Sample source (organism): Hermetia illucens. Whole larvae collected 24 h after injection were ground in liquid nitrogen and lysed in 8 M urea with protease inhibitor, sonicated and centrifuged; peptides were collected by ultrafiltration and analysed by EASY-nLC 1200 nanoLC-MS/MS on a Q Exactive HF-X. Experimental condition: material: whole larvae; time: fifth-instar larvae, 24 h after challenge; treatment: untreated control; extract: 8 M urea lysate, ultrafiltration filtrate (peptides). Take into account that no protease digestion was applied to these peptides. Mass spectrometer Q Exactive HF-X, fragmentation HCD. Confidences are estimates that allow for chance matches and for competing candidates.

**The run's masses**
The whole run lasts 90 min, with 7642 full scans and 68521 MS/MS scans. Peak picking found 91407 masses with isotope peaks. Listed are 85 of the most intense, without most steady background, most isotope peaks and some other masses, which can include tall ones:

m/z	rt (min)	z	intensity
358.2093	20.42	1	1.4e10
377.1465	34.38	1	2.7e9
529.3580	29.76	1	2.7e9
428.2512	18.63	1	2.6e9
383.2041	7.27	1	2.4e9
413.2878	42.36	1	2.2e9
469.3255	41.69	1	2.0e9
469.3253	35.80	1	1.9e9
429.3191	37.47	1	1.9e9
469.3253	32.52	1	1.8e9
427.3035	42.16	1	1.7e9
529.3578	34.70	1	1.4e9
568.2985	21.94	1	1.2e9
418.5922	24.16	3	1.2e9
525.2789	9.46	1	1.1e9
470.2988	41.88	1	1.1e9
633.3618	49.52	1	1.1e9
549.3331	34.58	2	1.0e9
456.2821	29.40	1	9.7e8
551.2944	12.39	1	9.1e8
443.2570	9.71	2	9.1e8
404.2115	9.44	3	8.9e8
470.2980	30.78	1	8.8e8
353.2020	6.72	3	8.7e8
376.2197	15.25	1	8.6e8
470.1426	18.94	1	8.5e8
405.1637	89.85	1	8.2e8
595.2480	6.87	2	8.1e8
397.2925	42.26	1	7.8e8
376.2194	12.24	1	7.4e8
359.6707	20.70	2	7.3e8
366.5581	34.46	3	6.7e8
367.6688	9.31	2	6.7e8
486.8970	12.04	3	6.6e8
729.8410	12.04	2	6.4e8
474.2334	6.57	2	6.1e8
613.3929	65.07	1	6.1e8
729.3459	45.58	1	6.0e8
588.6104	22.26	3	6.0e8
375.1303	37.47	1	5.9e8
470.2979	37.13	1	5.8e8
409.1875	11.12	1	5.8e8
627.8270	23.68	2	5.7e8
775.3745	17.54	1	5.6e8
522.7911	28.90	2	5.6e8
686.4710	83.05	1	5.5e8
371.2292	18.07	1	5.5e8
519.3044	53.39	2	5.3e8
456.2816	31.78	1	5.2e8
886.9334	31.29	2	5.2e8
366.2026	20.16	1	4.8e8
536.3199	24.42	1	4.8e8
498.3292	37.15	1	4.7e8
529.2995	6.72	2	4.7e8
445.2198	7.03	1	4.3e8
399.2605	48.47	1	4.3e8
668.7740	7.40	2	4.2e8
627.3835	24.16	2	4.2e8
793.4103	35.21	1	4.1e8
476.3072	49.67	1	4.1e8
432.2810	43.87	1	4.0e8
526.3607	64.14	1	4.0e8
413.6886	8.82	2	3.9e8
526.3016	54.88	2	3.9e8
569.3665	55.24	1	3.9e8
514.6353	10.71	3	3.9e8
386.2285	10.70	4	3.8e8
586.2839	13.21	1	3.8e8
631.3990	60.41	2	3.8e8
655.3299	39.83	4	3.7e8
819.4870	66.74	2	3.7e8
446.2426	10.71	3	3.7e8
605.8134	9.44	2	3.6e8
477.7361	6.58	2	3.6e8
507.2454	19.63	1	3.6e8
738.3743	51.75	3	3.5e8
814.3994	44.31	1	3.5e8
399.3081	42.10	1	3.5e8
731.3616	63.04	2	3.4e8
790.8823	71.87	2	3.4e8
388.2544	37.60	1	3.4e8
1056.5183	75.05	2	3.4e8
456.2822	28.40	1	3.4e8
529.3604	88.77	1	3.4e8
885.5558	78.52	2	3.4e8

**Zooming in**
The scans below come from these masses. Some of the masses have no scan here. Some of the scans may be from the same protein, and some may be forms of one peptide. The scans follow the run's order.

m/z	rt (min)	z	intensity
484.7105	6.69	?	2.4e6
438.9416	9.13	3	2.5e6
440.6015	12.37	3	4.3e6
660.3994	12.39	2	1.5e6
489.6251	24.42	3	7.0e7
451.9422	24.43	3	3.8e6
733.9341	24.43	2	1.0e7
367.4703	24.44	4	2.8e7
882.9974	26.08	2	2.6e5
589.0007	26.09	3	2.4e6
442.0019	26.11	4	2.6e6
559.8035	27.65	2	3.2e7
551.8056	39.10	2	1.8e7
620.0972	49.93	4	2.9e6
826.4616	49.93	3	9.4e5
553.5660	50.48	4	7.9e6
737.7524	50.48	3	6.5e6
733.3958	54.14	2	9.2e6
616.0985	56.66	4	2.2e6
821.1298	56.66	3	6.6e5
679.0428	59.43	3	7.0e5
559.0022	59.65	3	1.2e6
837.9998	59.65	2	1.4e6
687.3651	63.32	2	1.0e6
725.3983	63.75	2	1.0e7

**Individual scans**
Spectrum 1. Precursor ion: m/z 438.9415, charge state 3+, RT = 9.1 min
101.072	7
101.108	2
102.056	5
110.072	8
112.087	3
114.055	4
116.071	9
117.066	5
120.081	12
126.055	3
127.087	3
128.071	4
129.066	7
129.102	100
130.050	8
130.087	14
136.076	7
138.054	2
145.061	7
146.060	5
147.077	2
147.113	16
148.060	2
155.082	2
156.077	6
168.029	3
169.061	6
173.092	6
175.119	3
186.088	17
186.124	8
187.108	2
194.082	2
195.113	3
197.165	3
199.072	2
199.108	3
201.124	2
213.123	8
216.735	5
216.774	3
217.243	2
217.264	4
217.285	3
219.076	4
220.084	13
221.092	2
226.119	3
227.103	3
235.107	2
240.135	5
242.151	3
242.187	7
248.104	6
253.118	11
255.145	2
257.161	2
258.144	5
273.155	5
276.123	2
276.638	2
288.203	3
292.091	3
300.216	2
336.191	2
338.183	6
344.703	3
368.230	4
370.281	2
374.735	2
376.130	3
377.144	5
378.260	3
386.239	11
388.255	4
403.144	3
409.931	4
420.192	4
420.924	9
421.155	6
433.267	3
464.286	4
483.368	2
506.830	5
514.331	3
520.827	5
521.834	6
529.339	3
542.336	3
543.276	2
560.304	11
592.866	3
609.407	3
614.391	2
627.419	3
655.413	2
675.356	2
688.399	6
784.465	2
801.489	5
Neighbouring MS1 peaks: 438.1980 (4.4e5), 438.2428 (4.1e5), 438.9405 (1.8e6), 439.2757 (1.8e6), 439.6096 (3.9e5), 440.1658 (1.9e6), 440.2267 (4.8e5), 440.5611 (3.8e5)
Sequences that fit:
  SGKLKIKGDLQK (confident, 99%)
Fragment ions: 101.072 [imm. Q], 101.108 [imm. K], 117.066 [a2], 129.102 [y1-H2O], 130.087 [y1-NH3], 145.061 [b2], 147.113 [y1], 255.145 [b3-H2O], 257.161 [y2-H2O], 258.144 [y2-NH3], 273.155 [b3], 336.191 [y6-NH3^2+], 344.703 [y6^2+], 368.230 [b4-H2O], 370.281 [internal-KLK], 378.260 [b7^2+], 386.239 [b4], 388.255 [y3], 409.931 [y11^3+], 433.267 [prec-NH3^3+], 464.286 [b9^2+], 483.368 [internal-KLKI], 514.331 [b5], 520.827 [b10^2+], 521.834 [y9^2+], 543.276 [y5-NH3], 560.304 [y5], 609.407 [b6-H2O], 614.391 [y11^2+], 627.419 [b6], 688.399 [y6], 801.489 [y7]

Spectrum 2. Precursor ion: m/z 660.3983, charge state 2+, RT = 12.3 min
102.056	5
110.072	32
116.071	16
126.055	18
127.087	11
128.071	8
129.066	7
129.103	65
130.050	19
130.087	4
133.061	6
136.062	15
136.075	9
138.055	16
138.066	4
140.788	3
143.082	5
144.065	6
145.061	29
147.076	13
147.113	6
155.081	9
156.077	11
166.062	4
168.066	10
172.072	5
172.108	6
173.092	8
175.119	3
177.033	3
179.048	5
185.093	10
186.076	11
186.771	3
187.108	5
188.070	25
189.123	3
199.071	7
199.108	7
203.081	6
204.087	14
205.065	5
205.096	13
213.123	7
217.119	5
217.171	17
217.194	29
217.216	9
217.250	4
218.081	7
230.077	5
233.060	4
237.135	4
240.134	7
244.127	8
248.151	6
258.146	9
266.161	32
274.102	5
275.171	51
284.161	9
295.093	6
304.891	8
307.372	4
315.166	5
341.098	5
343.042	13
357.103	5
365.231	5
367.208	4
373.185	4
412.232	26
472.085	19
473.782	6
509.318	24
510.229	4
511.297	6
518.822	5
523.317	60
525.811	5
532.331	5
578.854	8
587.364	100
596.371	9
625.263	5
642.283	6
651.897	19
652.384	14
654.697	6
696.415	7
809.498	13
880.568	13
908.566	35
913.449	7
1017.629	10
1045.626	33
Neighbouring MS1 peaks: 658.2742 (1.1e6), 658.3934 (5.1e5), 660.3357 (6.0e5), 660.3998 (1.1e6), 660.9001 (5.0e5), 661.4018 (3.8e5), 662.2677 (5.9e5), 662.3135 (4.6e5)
Sequences that fit:
  [Acetyl]-AAVQRKLVHKQ (confident, 98%)
Fragment ions: 110.072 [imm. H], 129.066 [y1-H2O], 130.050 [y1-NH3], 147.076 [y1], 185.093 [b2], 258.146 [y2-NH3], 275.171 [y2], 284.161 [b3], 365.231 [internal-VHK], 412.232 [y3], 511.297 [y4], 518.822 [y8^2+], 523.317 [b9^2+], 578.854 [b10-NH3^2+], 587.364 [b10^2+], 696.415 [b6], 809.498 [b7], 880.568 [a8], 908.566 [b8], 1017.629 [a9], 1045.626 [b9]

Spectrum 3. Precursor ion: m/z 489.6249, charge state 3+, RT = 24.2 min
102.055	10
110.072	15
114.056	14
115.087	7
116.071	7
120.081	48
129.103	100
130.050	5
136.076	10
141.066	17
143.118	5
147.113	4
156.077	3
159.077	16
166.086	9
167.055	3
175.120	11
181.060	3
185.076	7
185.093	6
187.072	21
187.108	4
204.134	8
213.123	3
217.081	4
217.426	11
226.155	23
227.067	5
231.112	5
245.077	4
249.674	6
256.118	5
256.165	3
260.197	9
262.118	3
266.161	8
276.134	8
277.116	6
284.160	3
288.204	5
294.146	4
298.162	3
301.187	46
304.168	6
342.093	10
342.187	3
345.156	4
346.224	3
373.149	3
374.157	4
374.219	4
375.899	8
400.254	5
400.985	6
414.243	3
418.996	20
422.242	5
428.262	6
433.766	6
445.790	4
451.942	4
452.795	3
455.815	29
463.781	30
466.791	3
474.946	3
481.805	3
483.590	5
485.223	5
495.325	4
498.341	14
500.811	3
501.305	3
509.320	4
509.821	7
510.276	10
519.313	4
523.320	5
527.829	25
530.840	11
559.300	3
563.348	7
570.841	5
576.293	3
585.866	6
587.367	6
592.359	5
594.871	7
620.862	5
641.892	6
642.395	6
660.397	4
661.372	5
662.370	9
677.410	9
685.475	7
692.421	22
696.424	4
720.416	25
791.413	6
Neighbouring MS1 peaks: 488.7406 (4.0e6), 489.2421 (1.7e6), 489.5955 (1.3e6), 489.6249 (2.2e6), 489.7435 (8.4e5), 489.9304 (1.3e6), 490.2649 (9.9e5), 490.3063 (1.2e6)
Compared with scan 2, this peptide measures about 147.07 Da heavier. The peaks in common include scan 2's b2, b3, b6, b9^2+ and b10^2+. Moved by the same mass, divided by the ion's charge: that scan's y1 to 294.146 (y2 here), y2 to 422.242 (y3 here), y3 to 559.300 (y4 here), y8^2+ to 592.359 (y9^2+ here).
Sequences that fit:
  [Acetyl]-AAVQRKLVHKQF (confident, 99%)
Fragment ions: 110.072 [imm. H], 114.056 [b1], 120.081 [imm. F], 166.086 [y1], 185.093 [b2], 256.165 [a3], 276.134 [y2-H2O], 277.116 [y2-NH3], 284.160 [b3], 294.146 [y2], 422.242 [y3], 428.262 [y10^3+], 445.790 [b8-H2O^2+], 451.942 [y11^3+], 523.320 [b9^2+], 559.300 [y4], 587.367 [b10^2+], 592.359 [y9^2+], 641.892 [y10^2+], 642.395 [b11-H2O^2+], 677.410 [y11^2+], 696.424 [b6]

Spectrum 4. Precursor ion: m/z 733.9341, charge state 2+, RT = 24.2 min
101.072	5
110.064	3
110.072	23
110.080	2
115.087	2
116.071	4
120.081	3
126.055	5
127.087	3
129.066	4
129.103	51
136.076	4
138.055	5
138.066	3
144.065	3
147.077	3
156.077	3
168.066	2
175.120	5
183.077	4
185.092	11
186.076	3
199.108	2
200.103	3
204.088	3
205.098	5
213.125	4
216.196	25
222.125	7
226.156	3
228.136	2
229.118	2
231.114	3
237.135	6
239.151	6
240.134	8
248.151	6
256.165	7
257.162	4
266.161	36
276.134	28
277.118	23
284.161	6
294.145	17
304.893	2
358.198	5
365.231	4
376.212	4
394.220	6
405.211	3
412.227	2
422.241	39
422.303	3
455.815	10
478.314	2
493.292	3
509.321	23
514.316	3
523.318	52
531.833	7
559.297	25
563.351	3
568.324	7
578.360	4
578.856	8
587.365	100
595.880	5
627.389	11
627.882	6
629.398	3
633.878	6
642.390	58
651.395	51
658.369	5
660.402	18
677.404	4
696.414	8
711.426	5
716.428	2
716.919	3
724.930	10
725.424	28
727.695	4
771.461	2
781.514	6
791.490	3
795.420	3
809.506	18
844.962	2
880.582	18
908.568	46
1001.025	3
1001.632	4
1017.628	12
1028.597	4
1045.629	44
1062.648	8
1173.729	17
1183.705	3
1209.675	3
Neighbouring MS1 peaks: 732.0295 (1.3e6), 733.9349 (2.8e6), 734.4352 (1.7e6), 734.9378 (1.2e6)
The same neutral mass as scan 3, at another charge and at about the same time. The peaks in common include that scan's b3, b6, b9^2+, b10^2+, y2, y3, y4 and y11^2+.
Sequences that fit:
  [Acetyl]-AAVQRKLVHKQF (confident, 99%)
Fragment ions: 101.072 [imm. Q], 110.072 [imm. H], 120.081 [imm. F], 185.092 [b2], 228.136 [internal-VQ], 237.135 [internal-VH], 256.165 [a3], 257.162 [internal-KQ], 266.161 [internal-HK], 276.134 [y2-H2O], 277.118 [y2-NH3], 284.161 [b3], 294.145 [y2], 365.231 [internal-VHK], 394.220 [internal-HKQ], 405.211 [y3-NH3], 422.241 [y3], 478.314 [internal-KLVH], 493.292 [internal-VHKQ], 514.316 [b9-H2O^2+], 523.318 [b9^2+], 559.297 [y4], 568.324 [b5], 578.360 [b10-H2O^2+], 578.856 [b10-NH3^2+], 587.365 [b10^2+], 642.390 [b11-H2O^2+], 651.395 [b11^2+], 658.369 [y5], 677.404 [y11^2+], 696.414 [b6], 724.930 [prec-H2O^2+], 725.424 [prec-NH3^2+], 791.490 [b7-H2O], 809.506 [b7], 908.568 [b8], 1017.628 [a9], 1028.597 [b9-NH3], 1045.629 [b9], 1173.729 [b10], 1183.705 [y9]

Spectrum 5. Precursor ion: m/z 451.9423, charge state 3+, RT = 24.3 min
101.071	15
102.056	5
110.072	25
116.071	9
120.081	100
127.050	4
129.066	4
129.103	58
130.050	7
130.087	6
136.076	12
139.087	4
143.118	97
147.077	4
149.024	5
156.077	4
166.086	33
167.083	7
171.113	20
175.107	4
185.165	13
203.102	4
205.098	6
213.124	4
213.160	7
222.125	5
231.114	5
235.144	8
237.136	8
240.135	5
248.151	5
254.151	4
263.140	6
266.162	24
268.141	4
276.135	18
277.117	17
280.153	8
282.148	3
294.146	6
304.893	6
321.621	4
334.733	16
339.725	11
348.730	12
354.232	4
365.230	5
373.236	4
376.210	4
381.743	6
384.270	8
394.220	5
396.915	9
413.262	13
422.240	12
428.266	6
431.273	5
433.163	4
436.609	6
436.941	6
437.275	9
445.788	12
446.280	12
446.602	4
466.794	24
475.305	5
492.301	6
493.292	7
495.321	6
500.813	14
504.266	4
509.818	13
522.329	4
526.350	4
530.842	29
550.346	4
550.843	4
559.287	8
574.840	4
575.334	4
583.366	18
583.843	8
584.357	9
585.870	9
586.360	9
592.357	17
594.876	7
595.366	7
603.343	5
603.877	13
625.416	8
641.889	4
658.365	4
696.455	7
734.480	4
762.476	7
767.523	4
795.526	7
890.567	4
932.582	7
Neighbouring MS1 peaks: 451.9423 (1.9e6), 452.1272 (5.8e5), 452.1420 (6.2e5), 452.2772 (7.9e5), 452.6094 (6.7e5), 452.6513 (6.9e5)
Against scan 3, the neutral mass is about 113.05 Da lighter. The peaks in common include scan 3's y1, y2, y3, y9^2+, y10^2+ and y10^3+. Moved by the same mass, divided by the ion's charge: that scan's b3 to 171.113 (b2 here), b6 to 583.366 (b5 here), b9^2+ to 466.794 (b8^2+ here), b10^2+ to 530.842 (b9^2+ here).
Sequences that fit:
  AVQRKLVHKQF (confident, 99%)
Fragment ions: 101.071 [imm. Q], 110.072 [imm. H], 120.081 [imm. F], 143.118 [a2], 166.086 [y1], 171.113 [b2], 185.165 [internal-LV-CO], 213.160 [internal-LV], 237.136 [internal-VH], 266.162 [internal-HK], 276.135 [y2-H2O], 277.117 [y2-NH3], 280.153 [y4^2+], 282.148 [b3-NH3], 294.146 [y2], 339.725 [b6-H2O^2+], 348.730 [b6^2+], 365.230 [internal-VHK], 394.220 [internal-HKQ], 413.262 [internal-QRK], 422.240 [y3], 428.266 [y10^3+], 466.794 [b8^2+], 493.292 [internal-VHKQ], 522.329 [b9-NH3^2+], 526.350 [internal-QRKL], 530.842 [b9^2+], 583.366 [b5], 583.843 [y9-NH3^2+], 585.870 [b10-H2O^2+], 586.360 [b10-NH3^2+], 592.357 [y9^2+], 594.876 [b10^2+], 641.889 [y10^2+], 658.365 [y5], 696.455 [b6], 767.523 [a7], 795.526 [b7], 932.582 [b8]

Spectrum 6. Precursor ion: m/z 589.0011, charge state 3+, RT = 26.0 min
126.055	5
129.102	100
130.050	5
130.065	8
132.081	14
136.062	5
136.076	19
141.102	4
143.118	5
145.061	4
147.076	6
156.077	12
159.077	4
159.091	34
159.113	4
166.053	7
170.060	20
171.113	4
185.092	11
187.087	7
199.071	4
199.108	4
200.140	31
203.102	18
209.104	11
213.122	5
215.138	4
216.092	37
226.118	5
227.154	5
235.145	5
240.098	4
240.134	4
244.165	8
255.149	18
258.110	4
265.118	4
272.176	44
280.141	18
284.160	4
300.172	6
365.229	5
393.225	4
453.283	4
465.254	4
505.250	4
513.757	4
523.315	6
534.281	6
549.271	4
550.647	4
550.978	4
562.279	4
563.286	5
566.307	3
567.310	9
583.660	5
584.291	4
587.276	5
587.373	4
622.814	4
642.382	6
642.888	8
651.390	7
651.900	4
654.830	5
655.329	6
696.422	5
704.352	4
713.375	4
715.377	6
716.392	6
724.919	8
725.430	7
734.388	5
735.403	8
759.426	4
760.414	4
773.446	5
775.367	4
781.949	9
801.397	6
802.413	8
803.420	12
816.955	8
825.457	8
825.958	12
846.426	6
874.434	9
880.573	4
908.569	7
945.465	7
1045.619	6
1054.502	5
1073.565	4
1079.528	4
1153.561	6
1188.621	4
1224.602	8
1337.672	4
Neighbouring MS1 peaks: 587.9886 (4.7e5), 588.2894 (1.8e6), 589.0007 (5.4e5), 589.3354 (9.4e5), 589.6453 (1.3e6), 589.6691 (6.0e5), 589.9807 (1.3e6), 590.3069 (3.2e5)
Relative to scan 4, this peptide measures about 298.13 Da heavier. The peaks in common include that scan's b2, b3, b6, b8, b9, b9^2+, b10^2+ and b11^2+.
Sequences that fit:
  [Acetyl]-AAVQRKLVHKQFNSP (probable, 90%)
Fragment ions: 185.092 [b2], 203.102 [y2], 284.160 [b3], 523.315 [b9^2+], 587.373 [b10^2+], 642.382 [b11-H2O^2+], 642.888 [b11-NH3^2+], 651.390 [b11^2+], 696.422 [b6], 724.919 [b12^2+], 773.446 [b13-NH3^2+], 781.949 [b13^2+], 816.955 [b14-NH3^2+], 825.457 [b14^2+], 825.958 [b14^2+ M+1], 880.573 [a8], 908.569 [b8], 1045.619 [b9]

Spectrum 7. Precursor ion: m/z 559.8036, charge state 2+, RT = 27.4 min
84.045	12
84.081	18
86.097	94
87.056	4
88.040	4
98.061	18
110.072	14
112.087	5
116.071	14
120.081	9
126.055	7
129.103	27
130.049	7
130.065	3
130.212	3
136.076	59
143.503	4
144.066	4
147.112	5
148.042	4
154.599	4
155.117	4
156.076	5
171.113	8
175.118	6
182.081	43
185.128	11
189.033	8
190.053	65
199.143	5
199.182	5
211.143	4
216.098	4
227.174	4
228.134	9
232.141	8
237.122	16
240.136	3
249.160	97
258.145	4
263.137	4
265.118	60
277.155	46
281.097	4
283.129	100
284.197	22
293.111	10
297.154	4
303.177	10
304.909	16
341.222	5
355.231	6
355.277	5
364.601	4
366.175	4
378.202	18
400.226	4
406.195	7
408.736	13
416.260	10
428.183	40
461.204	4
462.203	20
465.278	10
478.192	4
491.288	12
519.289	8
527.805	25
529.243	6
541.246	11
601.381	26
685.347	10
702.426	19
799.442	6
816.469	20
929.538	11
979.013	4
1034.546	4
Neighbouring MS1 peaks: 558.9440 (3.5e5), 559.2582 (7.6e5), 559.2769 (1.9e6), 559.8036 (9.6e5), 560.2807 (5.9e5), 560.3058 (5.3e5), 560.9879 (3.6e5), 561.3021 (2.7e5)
Sequences that fit:
  [Acetyl]-M[Oxidation]INTGKLAGR (confident, 99%)
Fragment ions: 84.081 [imm. K-NH3], 86.097 [imm. L/I], 87.056 [imm. N], 112.087 [imm. R-NH3], 175.118 [y1], 190.053 [b1], 232.141 [y2], 303.177 [y3], 400.226 [y8-NH3^2+], 408.736 [y8^2+], 416.260 [y4], 465.278 [y9^2+], 527.805 [prec-CH4SO^2+], 601.381 [y6], 702.426 [y7], 799.442 [y8-NH3], 816.469 [y8], 929.538 [y9]

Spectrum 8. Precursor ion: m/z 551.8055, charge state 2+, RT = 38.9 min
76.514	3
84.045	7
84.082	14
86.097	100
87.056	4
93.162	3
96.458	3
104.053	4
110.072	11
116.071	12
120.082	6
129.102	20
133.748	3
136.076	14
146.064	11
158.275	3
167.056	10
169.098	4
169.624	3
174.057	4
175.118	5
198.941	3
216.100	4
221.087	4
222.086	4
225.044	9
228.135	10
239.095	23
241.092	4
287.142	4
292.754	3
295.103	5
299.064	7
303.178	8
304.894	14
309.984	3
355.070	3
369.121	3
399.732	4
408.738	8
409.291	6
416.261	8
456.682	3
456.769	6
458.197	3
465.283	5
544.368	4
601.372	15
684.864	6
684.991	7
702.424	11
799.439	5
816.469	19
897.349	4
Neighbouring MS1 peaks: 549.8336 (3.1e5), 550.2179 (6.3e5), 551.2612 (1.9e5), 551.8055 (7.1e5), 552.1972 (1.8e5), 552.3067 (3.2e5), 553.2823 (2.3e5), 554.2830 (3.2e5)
Against scan 7, the neutral mass is about 16.00 Da lighter. Recurring here: scan 7's y1, y3, y4, y6, y7, y8, y8^2+ and y9^2+. Shifted by that mass: that scan's b1 to 174.057.
Sequences that fit:
  [Acetyl]-MINTGKLAGR (confident, 99%)
Fragment ions: 84.082 [imm. K-NH3], 86.097 [imm. L/I], 87.056 [imm. N], 104.053 [imm. M], 146.064 [a1], 174.057 [b1], 175.118 [y1], 228.135 [internal-IN], 287.142 [b2], 303.178 [y3], 399.732 [y8-H2O^2+], 408.738 [y8^2+], 416.261 [y4], 456.769 [y9-NH3^2+], 465.283 [y9^2+], 601.372 [y6], 702.424 [y7], 799.439 [y8-NH3], 816.469 [y8]

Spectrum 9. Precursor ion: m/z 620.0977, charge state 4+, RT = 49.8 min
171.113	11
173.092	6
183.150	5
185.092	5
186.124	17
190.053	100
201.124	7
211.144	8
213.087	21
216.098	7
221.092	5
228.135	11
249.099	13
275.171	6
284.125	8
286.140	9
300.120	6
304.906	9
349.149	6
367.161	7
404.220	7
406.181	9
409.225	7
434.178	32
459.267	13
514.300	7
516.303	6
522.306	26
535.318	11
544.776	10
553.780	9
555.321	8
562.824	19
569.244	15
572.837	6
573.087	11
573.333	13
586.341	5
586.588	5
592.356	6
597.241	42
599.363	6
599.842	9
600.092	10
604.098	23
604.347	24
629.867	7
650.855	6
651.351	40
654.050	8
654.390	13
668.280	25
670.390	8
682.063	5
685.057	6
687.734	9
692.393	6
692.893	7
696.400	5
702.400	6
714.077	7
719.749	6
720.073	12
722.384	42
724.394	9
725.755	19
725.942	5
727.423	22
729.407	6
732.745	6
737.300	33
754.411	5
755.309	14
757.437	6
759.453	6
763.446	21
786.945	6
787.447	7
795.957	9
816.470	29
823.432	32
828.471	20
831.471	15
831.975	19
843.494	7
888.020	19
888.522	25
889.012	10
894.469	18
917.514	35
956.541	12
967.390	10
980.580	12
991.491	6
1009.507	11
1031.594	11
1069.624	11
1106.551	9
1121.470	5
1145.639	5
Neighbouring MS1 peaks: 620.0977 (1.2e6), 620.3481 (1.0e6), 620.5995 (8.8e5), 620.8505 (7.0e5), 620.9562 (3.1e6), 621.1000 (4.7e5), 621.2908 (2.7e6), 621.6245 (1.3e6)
Sequences that fit:
  [Acetyl]-M[Oxidation]INTGKLAGRTVFITGASRGIGKA (confident, 99%)
Fragment ions: 190.053 [b1], 201.124 [y2-NH3], 216.098 [internal-GAS], 228.135 [internal-GIG], 275.171 [y3], 459.267 [y10^2+], 572.837 [y23^4+], 573.087 [y23^4+ M+1], 573.333 [y23^4+ M+2], 592.356 [y18^3+], 604.098 [prec-CH4SO^4+], 604.347 [prec-CH4SO^4+ M+1], 629.867 [y13-H2O^2+], 650.855 [b12^2+], 654.050 [y20^3+], 654.390 [y20^3+ M+1], 670.390 [y7-H2O], 687.734 [y21^3+], 724.394 [b13^2+], 725.755 [y22^3+], 759.453 [y8], 763.446 [y23^3+], 786.945 [y16-H2O^2+], 787.447 [y16-NH3^2+], 795.957 [y16^2+], 816.470 [y9], 831.471 [b15^2+], 831.975 [b15^2+ M+1], 888.020 [y18^2+], 888.522 [y18^2+ M+1], 917.514 [y10], 980.580 [y20^2+]

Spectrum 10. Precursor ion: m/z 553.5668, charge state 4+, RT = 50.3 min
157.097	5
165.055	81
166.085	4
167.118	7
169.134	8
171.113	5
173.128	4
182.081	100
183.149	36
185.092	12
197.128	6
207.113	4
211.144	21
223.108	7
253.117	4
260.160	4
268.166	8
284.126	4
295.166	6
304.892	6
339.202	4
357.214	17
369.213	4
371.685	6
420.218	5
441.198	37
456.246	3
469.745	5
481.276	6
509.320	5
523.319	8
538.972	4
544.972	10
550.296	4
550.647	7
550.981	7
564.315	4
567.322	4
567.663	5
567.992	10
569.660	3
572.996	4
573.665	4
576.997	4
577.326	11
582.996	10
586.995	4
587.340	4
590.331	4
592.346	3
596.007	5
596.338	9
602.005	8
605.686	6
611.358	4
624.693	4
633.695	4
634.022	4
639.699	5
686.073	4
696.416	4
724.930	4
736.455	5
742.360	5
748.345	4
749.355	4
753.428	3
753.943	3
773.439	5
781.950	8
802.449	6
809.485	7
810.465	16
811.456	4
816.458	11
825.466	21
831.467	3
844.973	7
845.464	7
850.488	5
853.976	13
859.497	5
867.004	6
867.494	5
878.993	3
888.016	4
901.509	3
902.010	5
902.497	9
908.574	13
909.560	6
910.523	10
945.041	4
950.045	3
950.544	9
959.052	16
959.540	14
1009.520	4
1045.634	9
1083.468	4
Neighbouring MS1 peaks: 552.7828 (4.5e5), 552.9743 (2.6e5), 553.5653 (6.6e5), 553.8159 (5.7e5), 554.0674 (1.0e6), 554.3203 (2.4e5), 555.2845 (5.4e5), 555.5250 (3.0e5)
Against scan 6, this peptide measures about 446.26 Da heavier. Shared peaks include that scan's b2, b6, b8, b9, b9^2+, b12^2+, b13^2+ and b14^2+.
Sequences that fit:
  [Acetyl]-AAVQRKLVHKQFNSPIGLY (confident, 99%)
Fragment ions: 157.097 [a2], 182.081 [y1], 185.092 [b2], 268.166 [internal-PIG], 295.166 [y2], 523.319 [b9^2+], 550.647 [b14^3+], 550.981 [b14^3+ M+1], 582.996 [b15^3+], 639.699 [b17^3+], 696.416 [b6], 724.930 [b12^2+], 773.439 [b13-NH3^2+], 781.950 [b13^2+], 816.458 [b14-H2O^2+], 825.466 [b14^2+], 908.574 [b8], 950.045 [b17-H2O^2+], 959.052 [b17^2+], 1045.634 [b9]

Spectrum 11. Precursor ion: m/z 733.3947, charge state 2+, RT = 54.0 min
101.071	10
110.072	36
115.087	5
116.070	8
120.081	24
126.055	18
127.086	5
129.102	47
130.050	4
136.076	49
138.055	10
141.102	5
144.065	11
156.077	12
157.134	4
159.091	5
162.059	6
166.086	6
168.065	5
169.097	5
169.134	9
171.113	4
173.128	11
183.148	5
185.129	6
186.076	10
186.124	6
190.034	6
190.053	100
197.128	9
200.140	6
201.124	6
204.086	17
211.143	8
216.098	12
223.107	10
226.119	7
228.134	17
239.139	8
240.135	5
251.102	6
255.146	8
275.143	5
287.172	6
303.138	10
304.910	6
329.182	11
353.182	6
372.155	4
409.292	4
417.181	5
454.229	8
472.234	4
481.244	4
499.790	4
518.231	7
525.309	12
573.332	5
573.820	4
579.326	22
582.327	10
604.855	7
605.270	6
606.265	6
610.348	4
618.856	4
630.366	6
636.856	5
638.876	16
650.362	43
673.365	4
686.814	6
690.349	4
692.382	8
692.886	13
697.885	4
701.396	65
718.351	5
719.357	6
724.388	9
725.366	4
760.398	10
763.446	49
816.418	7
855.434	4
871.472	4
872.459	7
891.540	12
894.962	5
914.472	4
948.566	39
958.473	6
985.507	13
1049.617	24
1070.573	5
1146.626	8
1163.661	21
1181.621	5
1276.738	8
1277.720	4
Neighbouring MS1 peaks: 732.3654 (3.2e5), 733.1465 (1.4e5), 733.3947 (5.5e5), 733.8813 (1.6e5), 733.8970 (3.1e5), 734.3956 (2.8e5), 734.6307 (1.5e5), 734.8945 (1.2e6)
Relative to scan 7, the neutral mass is about 347.18 Da heavier. Recurring here: that scan's b1. Shifted by that mass: scan 7's y2 to 579.326 (y5 here), y3 to 650.362 (y6 here), y4 to 763.446 (y7 here), y6 to 948.566 (y9 here), y7 to 1049.617 (y10 here).
Sequences that fit:
  [Acetyl]-M[Oxidation]INTGKLAGRTVF (confident, 99%)
Fragment ions: 120.081 [imm. F], 162.059 [a1], 166.086 [y1], 190.053 [b1], 239.139 [b2-CH4SO], 275.143 [a2], 287.172 [internal-TGK], 303.138 [b2], 329.182 [internal-INT], 353.182 [b3-CH4SO], 417.181 [b3], 454.229 [b4-CH4SO], 518.231 [b4], 525.309 [y10^2+], 573.332 [y11-H2O^2+], 573.820 [y11-NH3^2+], 579.326 [y5], 582.327 [y11^2+], 630.366 [y12-NH3^2+], 638.876 [y12^2+], 650.362 [y6], 701.396 [prec-CH4SO^2+], 724.388 [prec-H2O^2+], 763.446 [y7], 816.418 [b7], 891.540 [y8], 948.566 [y9], 1049.617 [y10], 1146.626 [y11-NH3], 1163.661 [y11], 1276.738 [y12]

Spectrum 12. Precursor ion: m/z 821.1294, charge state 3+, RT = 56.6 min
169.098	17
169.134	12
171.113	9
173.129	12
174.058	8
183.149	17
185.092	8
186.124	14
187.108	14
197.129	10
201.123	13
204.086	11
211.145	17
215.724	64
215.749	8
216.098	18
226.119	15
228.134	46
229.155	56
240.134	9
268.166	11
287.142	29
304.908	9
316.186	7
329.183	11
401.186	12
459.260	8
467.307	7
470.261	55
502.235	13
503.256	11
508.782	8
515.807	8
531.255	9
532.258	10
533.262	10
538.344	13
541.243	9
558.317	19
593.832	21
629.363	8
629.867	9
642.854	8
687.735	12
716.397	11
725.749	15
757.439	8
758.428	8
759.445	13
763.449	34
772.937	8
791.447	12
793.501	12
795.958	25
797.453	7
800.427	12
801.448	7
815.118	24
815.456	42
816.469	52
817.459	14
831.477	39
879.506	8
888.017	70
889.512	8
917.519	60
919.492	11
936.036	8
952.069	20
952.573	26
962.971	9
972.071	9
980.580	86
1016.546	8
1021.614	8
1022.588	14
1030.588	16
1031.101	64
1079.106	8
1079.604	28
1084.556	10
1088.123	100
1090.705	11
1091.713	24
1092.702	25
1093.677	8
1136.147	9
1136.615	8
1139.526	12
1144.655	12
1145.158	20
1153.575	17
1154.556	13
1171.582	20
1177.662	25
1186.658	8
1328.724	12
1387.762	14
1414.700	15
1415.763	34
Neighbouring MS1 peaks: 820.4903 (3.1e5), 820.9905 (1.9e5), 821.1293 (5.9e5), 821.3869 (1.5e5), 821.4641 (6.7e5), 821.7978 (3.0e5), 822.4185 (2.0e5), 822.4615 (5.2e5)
Against scan 9, this peptide measures about 16.00 Da lighter. The peaks in common include scan 9's y10, y10^2+, y16^2+, y18^2+, y20^2+, y21^3+, y22^3+ and y23^3+. Moved by the same mass, divided by the ion's charge: that scan's b1 to 174.058, b12^2+ to 642.854, b13^2+ to 716.397.
Sequences that fit:
  [Acetyl]-MINTGKLAGRTVFITGASRGIGKA (confident, 99%)
Fragment ions: 171.113 [internal-GI], 174.058 [b1], 186.124 [internal-GK], 201.123 [y2-NH3], 216.098 [internal-NT], 228.134 [internal-IN], 287.142 [b2], 329.183 [internal-INT], 401.186 [b3], 459.260 [y10^2+], 502.235 [b4], 515.807 [y11^2+], 541.243 [b5-H2O], 629.867 [y13-H2O^2+], 642.854 [b12^2+], 687.735 [y21^3+], 716.397 [b13^2+], 725.749 [y22^3+], 758.428 [y15-H2O^2+], 759.445 [y8], 763.449 [y23^3+], 772.937 [b14^2+], 795.958 [y16^2+], 800.427 [b7], 815.118 [prec-H2O^3+], 815.456 [prec-NH3^3+], 816.469 [y9], 831.477 [y17^2+], 879.506 [y18-NH3^2+], 888.017 [y18^2+], 917.519 [y10], 952.069 [y19^2+], 952.573 [y19^2+ M+1], 972.071 [y20-NH3^2+], 980.580 [y20^2+], 1022.588 [y21-NH3^2+], 1030.588 [y11], 1031.101 [y21^2+], 1079.106 [y22-H2O^2+], 1079.604 [y22-NH3^2+], 1088.123 [y22^2+], 1136.147 [y23-NH3^2+], 1144.655 [y23^2+], 1145.158 [y23^2+ M+1], 1177.662 [y12], 1186.658 [b23^2+]

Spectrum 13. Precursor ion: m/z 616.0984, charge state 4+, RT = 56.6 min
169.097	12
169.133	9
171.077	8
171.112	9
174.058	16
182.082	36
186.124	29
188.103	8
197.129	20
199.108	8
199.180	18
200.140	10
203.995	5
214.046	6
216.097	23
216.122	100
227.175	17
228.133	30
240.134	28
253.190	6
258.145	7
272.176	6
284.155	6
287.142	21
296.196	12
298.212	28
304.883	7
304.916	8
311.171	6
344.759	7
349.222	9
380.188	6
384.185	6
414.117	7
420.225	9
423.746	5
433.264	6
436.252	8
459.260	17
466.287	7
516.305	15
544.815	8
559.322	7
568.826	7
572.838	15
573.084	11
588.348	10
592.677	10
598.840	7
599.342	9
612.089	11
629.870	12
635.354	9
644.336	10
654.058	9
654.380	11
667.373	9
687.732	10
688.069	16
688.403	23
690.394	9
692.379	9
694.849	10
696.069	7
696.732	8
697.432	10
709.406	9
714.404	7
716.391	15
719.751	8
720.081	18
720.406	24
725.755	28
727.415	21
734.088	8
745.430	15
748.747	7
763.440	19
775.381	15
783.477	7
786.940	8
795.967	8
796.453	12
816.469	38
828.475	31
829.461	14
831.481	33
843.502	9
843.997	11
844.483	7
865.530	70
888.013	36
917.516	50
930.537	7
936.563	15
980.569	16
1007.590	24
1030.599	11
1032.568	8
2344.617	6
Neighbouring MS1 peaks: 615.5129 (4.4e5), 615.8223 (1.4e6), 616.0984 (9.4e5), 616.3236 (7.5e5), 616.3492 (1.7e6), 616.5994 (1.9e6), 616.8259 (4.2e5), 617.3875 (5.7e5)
Same neutral mass as scan 12, in a different charge state and at about the same time. Recurring here: that scan's y11, y16^2+, y17^2+, y18^2+, y20^2+, y21^3+, y22^3+ and y23^3+.
Sequences that fit:
  [Acetyl]-MINTGKLAGRTVFITGASRGIGKA (confident, 98%)
Fragment ions: 174.058 [b1], 200.140 [y2-H2O], 216.097 [internal-GAS], 228.133 [internal-GIG], 258.145 [y3-NH3], 287.142 [b2], 459.260 [y10^2+], 572.838 [y23^4+], 573.084 [y23^4+ M+1], 629.870 [y13-H2O^2+], 654.058 [y20^3+], 687.732 [y21^3+], 688.069 [y21^3+ M+1], 688.403 [y7], 716.391 [b13^2+], 725.755 [y22^3+], 748.747 [b22^3+], 763.440 [y23^3+], 786.940 [y16-H2O^2+], 795.967 [y16^2+], 816.469 [y9], 831.481 [y17^2+], 888.013 [y18^2+], 917.516 [y10], 980.569 [y20^2+], 1030.599 [y11]

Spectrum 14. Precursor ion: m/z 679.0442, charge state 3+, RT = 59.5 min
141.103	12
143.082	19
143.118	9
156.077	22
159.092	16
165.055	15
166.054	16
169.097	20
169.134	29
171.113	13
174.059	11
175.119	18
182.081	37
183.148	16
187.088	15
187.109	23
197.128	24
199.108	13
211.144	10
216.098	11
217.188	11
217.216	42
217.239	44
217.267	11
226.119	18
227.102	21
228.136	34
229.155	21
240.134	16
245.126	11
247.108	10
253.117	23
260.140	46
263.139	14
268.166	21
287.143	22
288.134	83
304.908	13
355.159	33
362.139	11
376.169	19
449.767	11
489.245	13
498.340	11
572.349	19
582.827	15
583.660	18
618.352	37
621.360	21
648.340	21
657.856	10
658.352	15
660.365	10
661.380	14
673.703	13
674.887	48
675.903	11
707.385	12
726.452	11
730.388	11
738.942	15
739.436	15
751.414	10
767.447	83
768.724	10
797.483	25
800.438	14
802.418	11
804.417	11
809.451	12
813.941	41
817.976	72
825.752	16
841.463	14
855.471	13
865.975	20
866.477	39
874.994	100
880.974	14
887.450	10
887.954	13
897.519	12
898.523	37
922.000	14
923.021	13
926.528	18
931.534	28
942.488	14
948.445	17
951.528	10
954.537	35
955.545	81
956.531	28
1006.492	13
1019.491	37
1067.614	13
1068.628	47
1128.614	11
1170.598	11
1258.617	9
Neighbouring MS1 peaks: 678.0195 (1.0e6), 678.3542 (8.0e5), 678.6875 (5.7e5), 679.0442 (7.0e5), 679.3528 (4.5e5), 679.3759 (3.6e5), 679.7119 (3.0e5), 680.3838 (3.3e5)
Against scan 13, this peptide measures about 426.25 Da lighter. The peaks in common include that scan's b1 and b2. Moved by the same mass, divided by the ion's charge: that scan's y16^2+ to 582.827 (y11^2+ here), y17^2+ to 618.352 (y12^2+ here), y18^2+ to 674.887 (y13^2+ here), y20^2+ to 767.447 (y15^2+ here), y23^3+ to 621.360 (y18^3+ here).
Sequences that fit:
  [Acetyl]-MINTGKLAGRTVFITGASR (confident, 99%)
Fragment ions: 174.059 [b1], 175.119 [y1], 216.098 [internal-GAS], 245.126 [y2-NH3], 287.143 [b2], 582.827 [y11^2+], 618.352 [y12^2+], 621.360 [y18^3+], 674.887 [y13^2+], 707.385 [b13-H2O^2+], 738.942 [y14^2+], 751.414 [y7], 767.447 [y15^2+], 800.438 [b7], 809.451 [y16-NH3^2+], 817.976 [y16^2+], 865.975 [y17-H2O^2+], 866.477 [y17-NH3^2+], 874.994 [y17^2+], 922.000 [b18-H2O^2+], 923.021 [y18-NH3^2+], 931.534 [y18^2+], 951.528 [y9]

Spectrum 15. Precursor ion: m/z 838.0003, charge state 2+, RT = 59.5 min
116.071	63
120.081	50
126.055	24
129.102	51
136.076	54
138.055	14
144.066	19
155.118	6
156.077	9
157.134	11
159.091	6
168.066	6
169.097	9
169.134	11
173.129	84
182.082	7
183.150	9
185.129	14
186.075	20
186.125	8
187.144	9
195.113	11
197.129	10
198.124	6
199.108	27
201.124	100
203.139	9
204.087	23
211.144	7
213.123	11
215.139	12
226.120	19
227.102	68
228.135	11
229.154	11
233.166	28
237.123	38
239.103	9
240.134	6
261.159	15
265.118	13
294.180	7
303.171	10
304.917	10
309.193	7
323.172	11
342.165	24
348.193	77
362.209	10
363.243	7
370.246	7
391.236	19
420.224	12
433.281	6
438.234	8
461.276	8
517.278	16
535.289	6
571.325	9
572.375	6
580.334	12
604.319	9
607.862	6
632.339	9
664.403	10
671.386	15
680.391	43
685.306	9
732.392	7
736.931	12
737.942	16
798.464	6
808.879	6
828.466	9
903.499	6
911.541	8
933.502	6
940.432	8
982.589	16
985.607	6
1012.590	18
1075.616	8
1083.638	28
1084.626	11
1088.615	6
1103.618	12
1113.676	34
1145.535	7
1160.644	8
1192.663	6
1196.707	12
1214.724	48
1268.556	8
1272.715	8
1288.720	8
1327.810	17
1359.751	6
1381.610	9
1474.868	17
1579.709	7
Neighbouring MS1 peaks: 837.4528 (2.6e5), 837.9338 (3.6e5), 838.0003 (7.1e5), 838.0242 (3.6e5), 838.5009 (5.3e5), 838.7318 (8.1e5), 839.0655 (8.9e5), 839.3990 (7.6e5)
Sequences that fit:
  TVFITGASRGIGKAIAL (confident, 99%)
Fragment ions: 120.081 [imm. F], 173.129 [a2], 185.129 [y2-H2O], 201.124 [b2], 203.139 [y2], 228.135 [internal-GIG], 348.193 [b3], 362.209 [internal-FIT], 370.246 [internal-IGKA], 433.281 [a4], 461.276 [b4], 572.375 [y6], 607.862 [y13^2+], 664.403 [y14^2+], 671.386 [b14-H2O^2+], 680.391 [b14^2+], 736.931 [b15^2+], 737.942 [y15^2+], 933.502 [b9], 985.607 [y10], 1103.618 [b11], 1113.676 [y12], 1160.644 [b12], 1196.707 [y13-H2O], 1214.724 [y13], 1288.720 [b13], 1327.810 [y14], 1359.751 [b14], 1474.868 [y15]

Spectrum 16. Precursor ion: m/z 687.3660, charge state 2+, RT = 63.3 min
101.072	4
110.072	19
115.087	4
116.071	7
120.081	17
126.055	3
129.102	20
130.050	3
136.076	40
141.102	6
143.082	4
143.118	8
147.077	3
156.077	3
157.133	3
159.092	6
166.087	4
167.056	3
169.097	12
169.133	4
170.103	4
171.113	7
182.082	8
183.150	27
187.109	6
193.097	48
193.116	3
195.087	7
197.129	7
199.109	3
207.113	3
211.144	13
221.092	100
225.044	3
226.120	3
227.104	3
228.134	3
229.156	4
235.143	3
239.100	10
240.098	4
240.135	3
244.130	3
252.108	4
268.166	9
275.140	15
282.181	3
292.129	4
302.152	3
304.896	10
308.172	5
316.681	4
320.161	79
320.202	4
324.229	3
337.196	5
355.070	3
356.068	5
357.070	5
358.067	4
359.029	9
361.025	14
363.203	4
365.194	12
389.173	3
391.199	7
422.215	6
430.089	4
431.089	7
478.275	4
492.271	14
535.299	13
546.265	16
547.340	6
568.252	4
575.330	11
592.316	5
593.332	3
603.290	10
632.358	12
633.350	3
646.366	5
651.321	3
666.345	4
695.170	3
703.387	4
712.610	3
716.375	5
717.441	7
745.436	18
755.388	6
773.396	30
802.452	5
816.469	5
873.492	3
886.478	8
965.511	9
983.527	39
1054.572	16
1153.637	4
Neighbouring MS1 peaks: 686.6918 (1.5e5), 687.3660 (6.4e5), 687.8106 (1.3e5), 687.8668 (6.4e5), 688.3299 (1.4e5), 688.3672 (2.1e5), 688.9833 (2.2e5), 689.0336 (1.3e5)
Sequences that fit:
  GYVAPIGLGHGIGY (confident, 99%)
Fragment ions: 110.072 [imm. H], 136.076 [imm. Y], 141.102 [internal-AP-CO], 143.118 [internal-VA-CO], 169.097 [internal-AP], 171.113 [internal-VA], 182.082 [y1], 183.150 [internal-PI-CO], 193.097 [a2], 195.087 [internal-GH], 211.144 [internal-PI], 221.092 [b2], 228.134 [internal-GLG], 239.100 [y2], 252.108 [internal-GHG], 268.166 [internal-VAP], 282.181 [internal-API], 302.152 [b3-H2O], 308.172 [internal-LGH], 320.161 [b3], 363.203 [a4], 365.194 [internal-GLGH], 391.199 [b4], 492.271 [y10^2+], 546.265 [y5], 575.330 [internal-PIGLGH], 603.290 [y6], 716.375 [y7], 773.396 [y8], 886.478 [y9], 965.511 [b10], 983.527 [y10], 1054.572 [y11], 1153.637 [y12]

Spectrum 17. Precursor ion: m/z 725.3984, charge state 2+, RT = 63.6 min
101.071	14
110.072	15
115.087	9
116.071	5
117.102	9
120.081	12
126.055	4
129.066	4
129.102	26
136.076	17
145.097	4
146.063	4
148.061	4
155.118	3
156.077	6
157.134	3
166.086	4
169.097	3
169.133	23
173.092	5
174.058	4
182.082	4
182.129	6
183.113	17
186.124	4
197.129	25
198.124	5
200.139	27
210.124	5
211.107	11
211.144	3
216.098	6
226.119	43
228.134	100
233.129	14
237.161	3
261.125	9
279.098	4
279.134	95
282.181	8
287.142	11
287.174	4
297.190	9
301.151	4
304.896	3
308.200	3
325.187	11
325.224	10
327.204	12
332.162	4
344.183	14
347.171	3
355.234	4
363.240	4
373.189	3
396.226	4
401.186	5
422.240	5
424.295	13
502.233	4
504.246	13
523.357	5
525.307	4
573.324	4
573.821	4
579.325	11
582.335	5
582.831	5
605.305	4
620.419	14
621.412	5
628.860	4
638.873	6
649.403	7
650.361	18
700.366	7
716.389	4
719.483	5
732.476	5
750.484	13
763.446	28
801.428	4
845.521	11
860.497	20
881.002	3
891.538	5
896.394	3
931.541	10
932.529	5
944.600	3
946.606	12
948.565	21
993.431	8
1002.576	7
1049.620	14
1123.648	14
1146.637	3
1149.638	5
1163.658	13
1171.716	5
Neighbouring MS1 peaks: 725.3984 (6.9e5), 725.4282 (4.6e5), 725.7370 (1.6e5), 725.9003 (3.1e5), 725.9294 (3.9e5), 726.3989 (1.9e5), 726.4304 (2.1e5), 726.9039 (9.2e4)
Relative to scan 11, this peptide measures about 15.99 Da lighter. Shared peaks include scan 11's y7, y8, y9, y10, y10^2+, y11, y11^2+ and y12^2+. Shifted by that mass: that scan's b1 to 174.058, b2 to 287.142, b3 to 401.186, b4 to 502.233.
Sequences that fit:
  [Acetyl]-MINTGKLAGRTVF (confident, 99%)
Fragment ions: 120.081 [imm. F], 146.063 [a1], 166.086 [y1], 174.058 [b1], 287.142 [b2], 287.174 [internal-TGK], 344.183 [b6^2+], 373.189 [a3], 401.186 [b3], 502.233 [b4], 525.307 [y10^2+], 573.324 [y11-H2O^2+], 573.821 [y11-NH3^2+], 579.325 [y5], 582.335 [y11^2+], 638.873 [y12^2+], 650.361 [y6], 716.389 [prec-H2O^2+], 763.446 [y7], 891.538 [y8], 931.541 [y9-NH3], 948.565 [y9], 1049.620 [y10], 1146.637 [y11-NH3], 1163.658 [y11]
Looks chimeric with: VQVPVKVPVPQPY [z=2] - 182.082 [y1], 228.134 [b2], 279.134 [y2], 327.204 [b3], 504.246 [y4], 700.366 [y6], 750.484 [b7], 946.606 [b9], 1123.648 [y10], 1171.716 [b11]

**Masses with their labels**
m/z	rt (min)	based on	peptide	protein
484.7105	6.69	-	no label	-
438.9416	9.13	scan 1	SGKLKIKGDLQK	Hydroxysteroid dehydrogenase-like protein 2 (A0A7R8UEK1)
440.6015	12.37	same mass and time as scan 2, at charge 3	[Acetyl]-AAVQRKLVHKQ	Zasp-like motif domain-containing protein (A0A7R8UJB3)
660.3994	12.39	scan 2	[Acetyl]-AAVQRKLVHKQ	Zasp-like motif domain-containing protein (A0A7R8UJB3)
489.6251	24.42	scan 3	[Acetyl]-AAVQRKLVHKQF	Zasp-like motif domain-containing protein (A0A7R8UJB3)
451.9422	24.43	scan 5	AVQRKLVHKQF	Zasp-like motif domain-containing protein (A0A7R8UJB3)
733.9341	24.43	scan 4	[Acetyl]-AAVQRKLVHKQF	Zasp-like motif domain-containing protein (A0A7R8UJB3)
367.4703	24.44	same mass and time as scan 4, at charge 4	[Acetyl]-AAVQRKLVHKQF	Zasp-like motif domain-containing protein (A0A7R8UJB3)
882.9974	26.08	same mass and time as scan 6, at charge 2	[Acetyl]-AAVQRKLVHKQFNSP	Zasp-like motif domain-containing protein (A0A7R8UJB3)
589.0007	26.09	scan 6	[Acetyl]-AAVQRKLVHKQFNSP	Zasp-like motif domain-containing protein (A0A7R8UJB3)
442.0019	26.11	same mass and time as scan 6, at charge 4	[Acetyl]-AAVQRKLVHKQFNSP	Zasp-like motif domain-containing protein (A0A7R8UJB3)
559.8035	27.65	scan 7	[Acetyl]-M[Oxidation]INTGKLAGR	Hydroxysteroid dehydrogenase-like protein 2 (A0A7R8UEK1)
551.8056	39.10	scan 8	[Acetyl]-MINTGKLAGR	Hydroxysteroid dehydrogenase-like protein 2 (A0A7R8UEK1)
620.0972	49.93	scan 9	[Acetyl]-M[Oxidation]INTGKLAGRTVFITGASRGIGKA	Hydroxysteroid dehydrogenase-like protein 2 (A0A7R8UEK1)
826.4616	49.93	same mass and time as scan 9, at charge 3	[Acetyl]-M[Oxidation]INTGKLAGRTVFITGASRGIGKA	Hydroxysteroid dehydrogenase-like protein 2 (A0A7R8UEK1)
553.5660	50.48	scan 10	[Acetyl]-AAVQRKLVHKQFNSPIGLY	Zasp-like motif domain-containing protein (A0A7R8UJB3)
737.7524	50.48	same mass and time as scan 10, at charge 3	[Acetyl]-AAVQRKLVHKQFNSPIGLY	Zasp-like motif domain-containing protein (A0A7R8UJB3)
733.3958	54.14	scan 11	[Acetyl]-M[Oxidation]INTGKLAGRTVF	Hydroxysteroid dehydrogenase-like protein 2 (A0A7R8UEK1)
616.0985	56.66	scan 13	[Acetyl]-MINTGKLAGRTVFITGASRGIGKA	Hydroxysteroid dehydrogenase-like protein 2 (A0A7R8UEK1)
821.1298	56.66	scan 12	[Acetyl]-MINTGKLAGRTVFITGASRGIGKA	Hydroxysteroid dehydrogenase-like protein 2 (A0A7R8UEK1)
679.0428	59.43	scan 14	[Acetyl]-MINTGKLAGRTVFITGASR	Hydroxysteroid dehydrogenase-like protein 2 (A0A7R8UEK1)
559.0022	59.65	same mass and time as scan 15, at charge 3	TVFITGASRGIGKAIAL	Hydroxysteroid dehydrogenase-like protein 2 (A0A7R8UEK1)
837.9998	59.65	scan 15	TVFITGASRGIGKAIAL	Hydroxysteroid dehydrogenase-like protein 2 (A0A7R8UEK1)
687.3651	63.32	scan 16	GYVAPIGLGHGIGY	Uncharacterized protein (A0A7R8UHV7)
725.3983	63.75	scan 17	[Acetyl]-MINTGKLAGRTVF	Hydroxysteroid dehydrogenase-like protein 2 (A0A7R8UEK1)

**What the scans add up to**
- Scans 1, 7, 8, 9, 11, 12, 13, 14, 15 and 17: 6 peptides of Hydroxysteroid dehydrogenase-like protein 2 (HERILL_LOCUS2475, A0A7R8UEK1). These scans cover residues 1-27 and 386-397 of its 412 residues.
- Scans 2, 3, 4, 5, 6 and 10: 5 peptides of Zasp-like motif domain-containing protein (HERILL_LOCUS4980, A0A7R8UJB3). These scans cover residues 2-20 of its 1115 residues.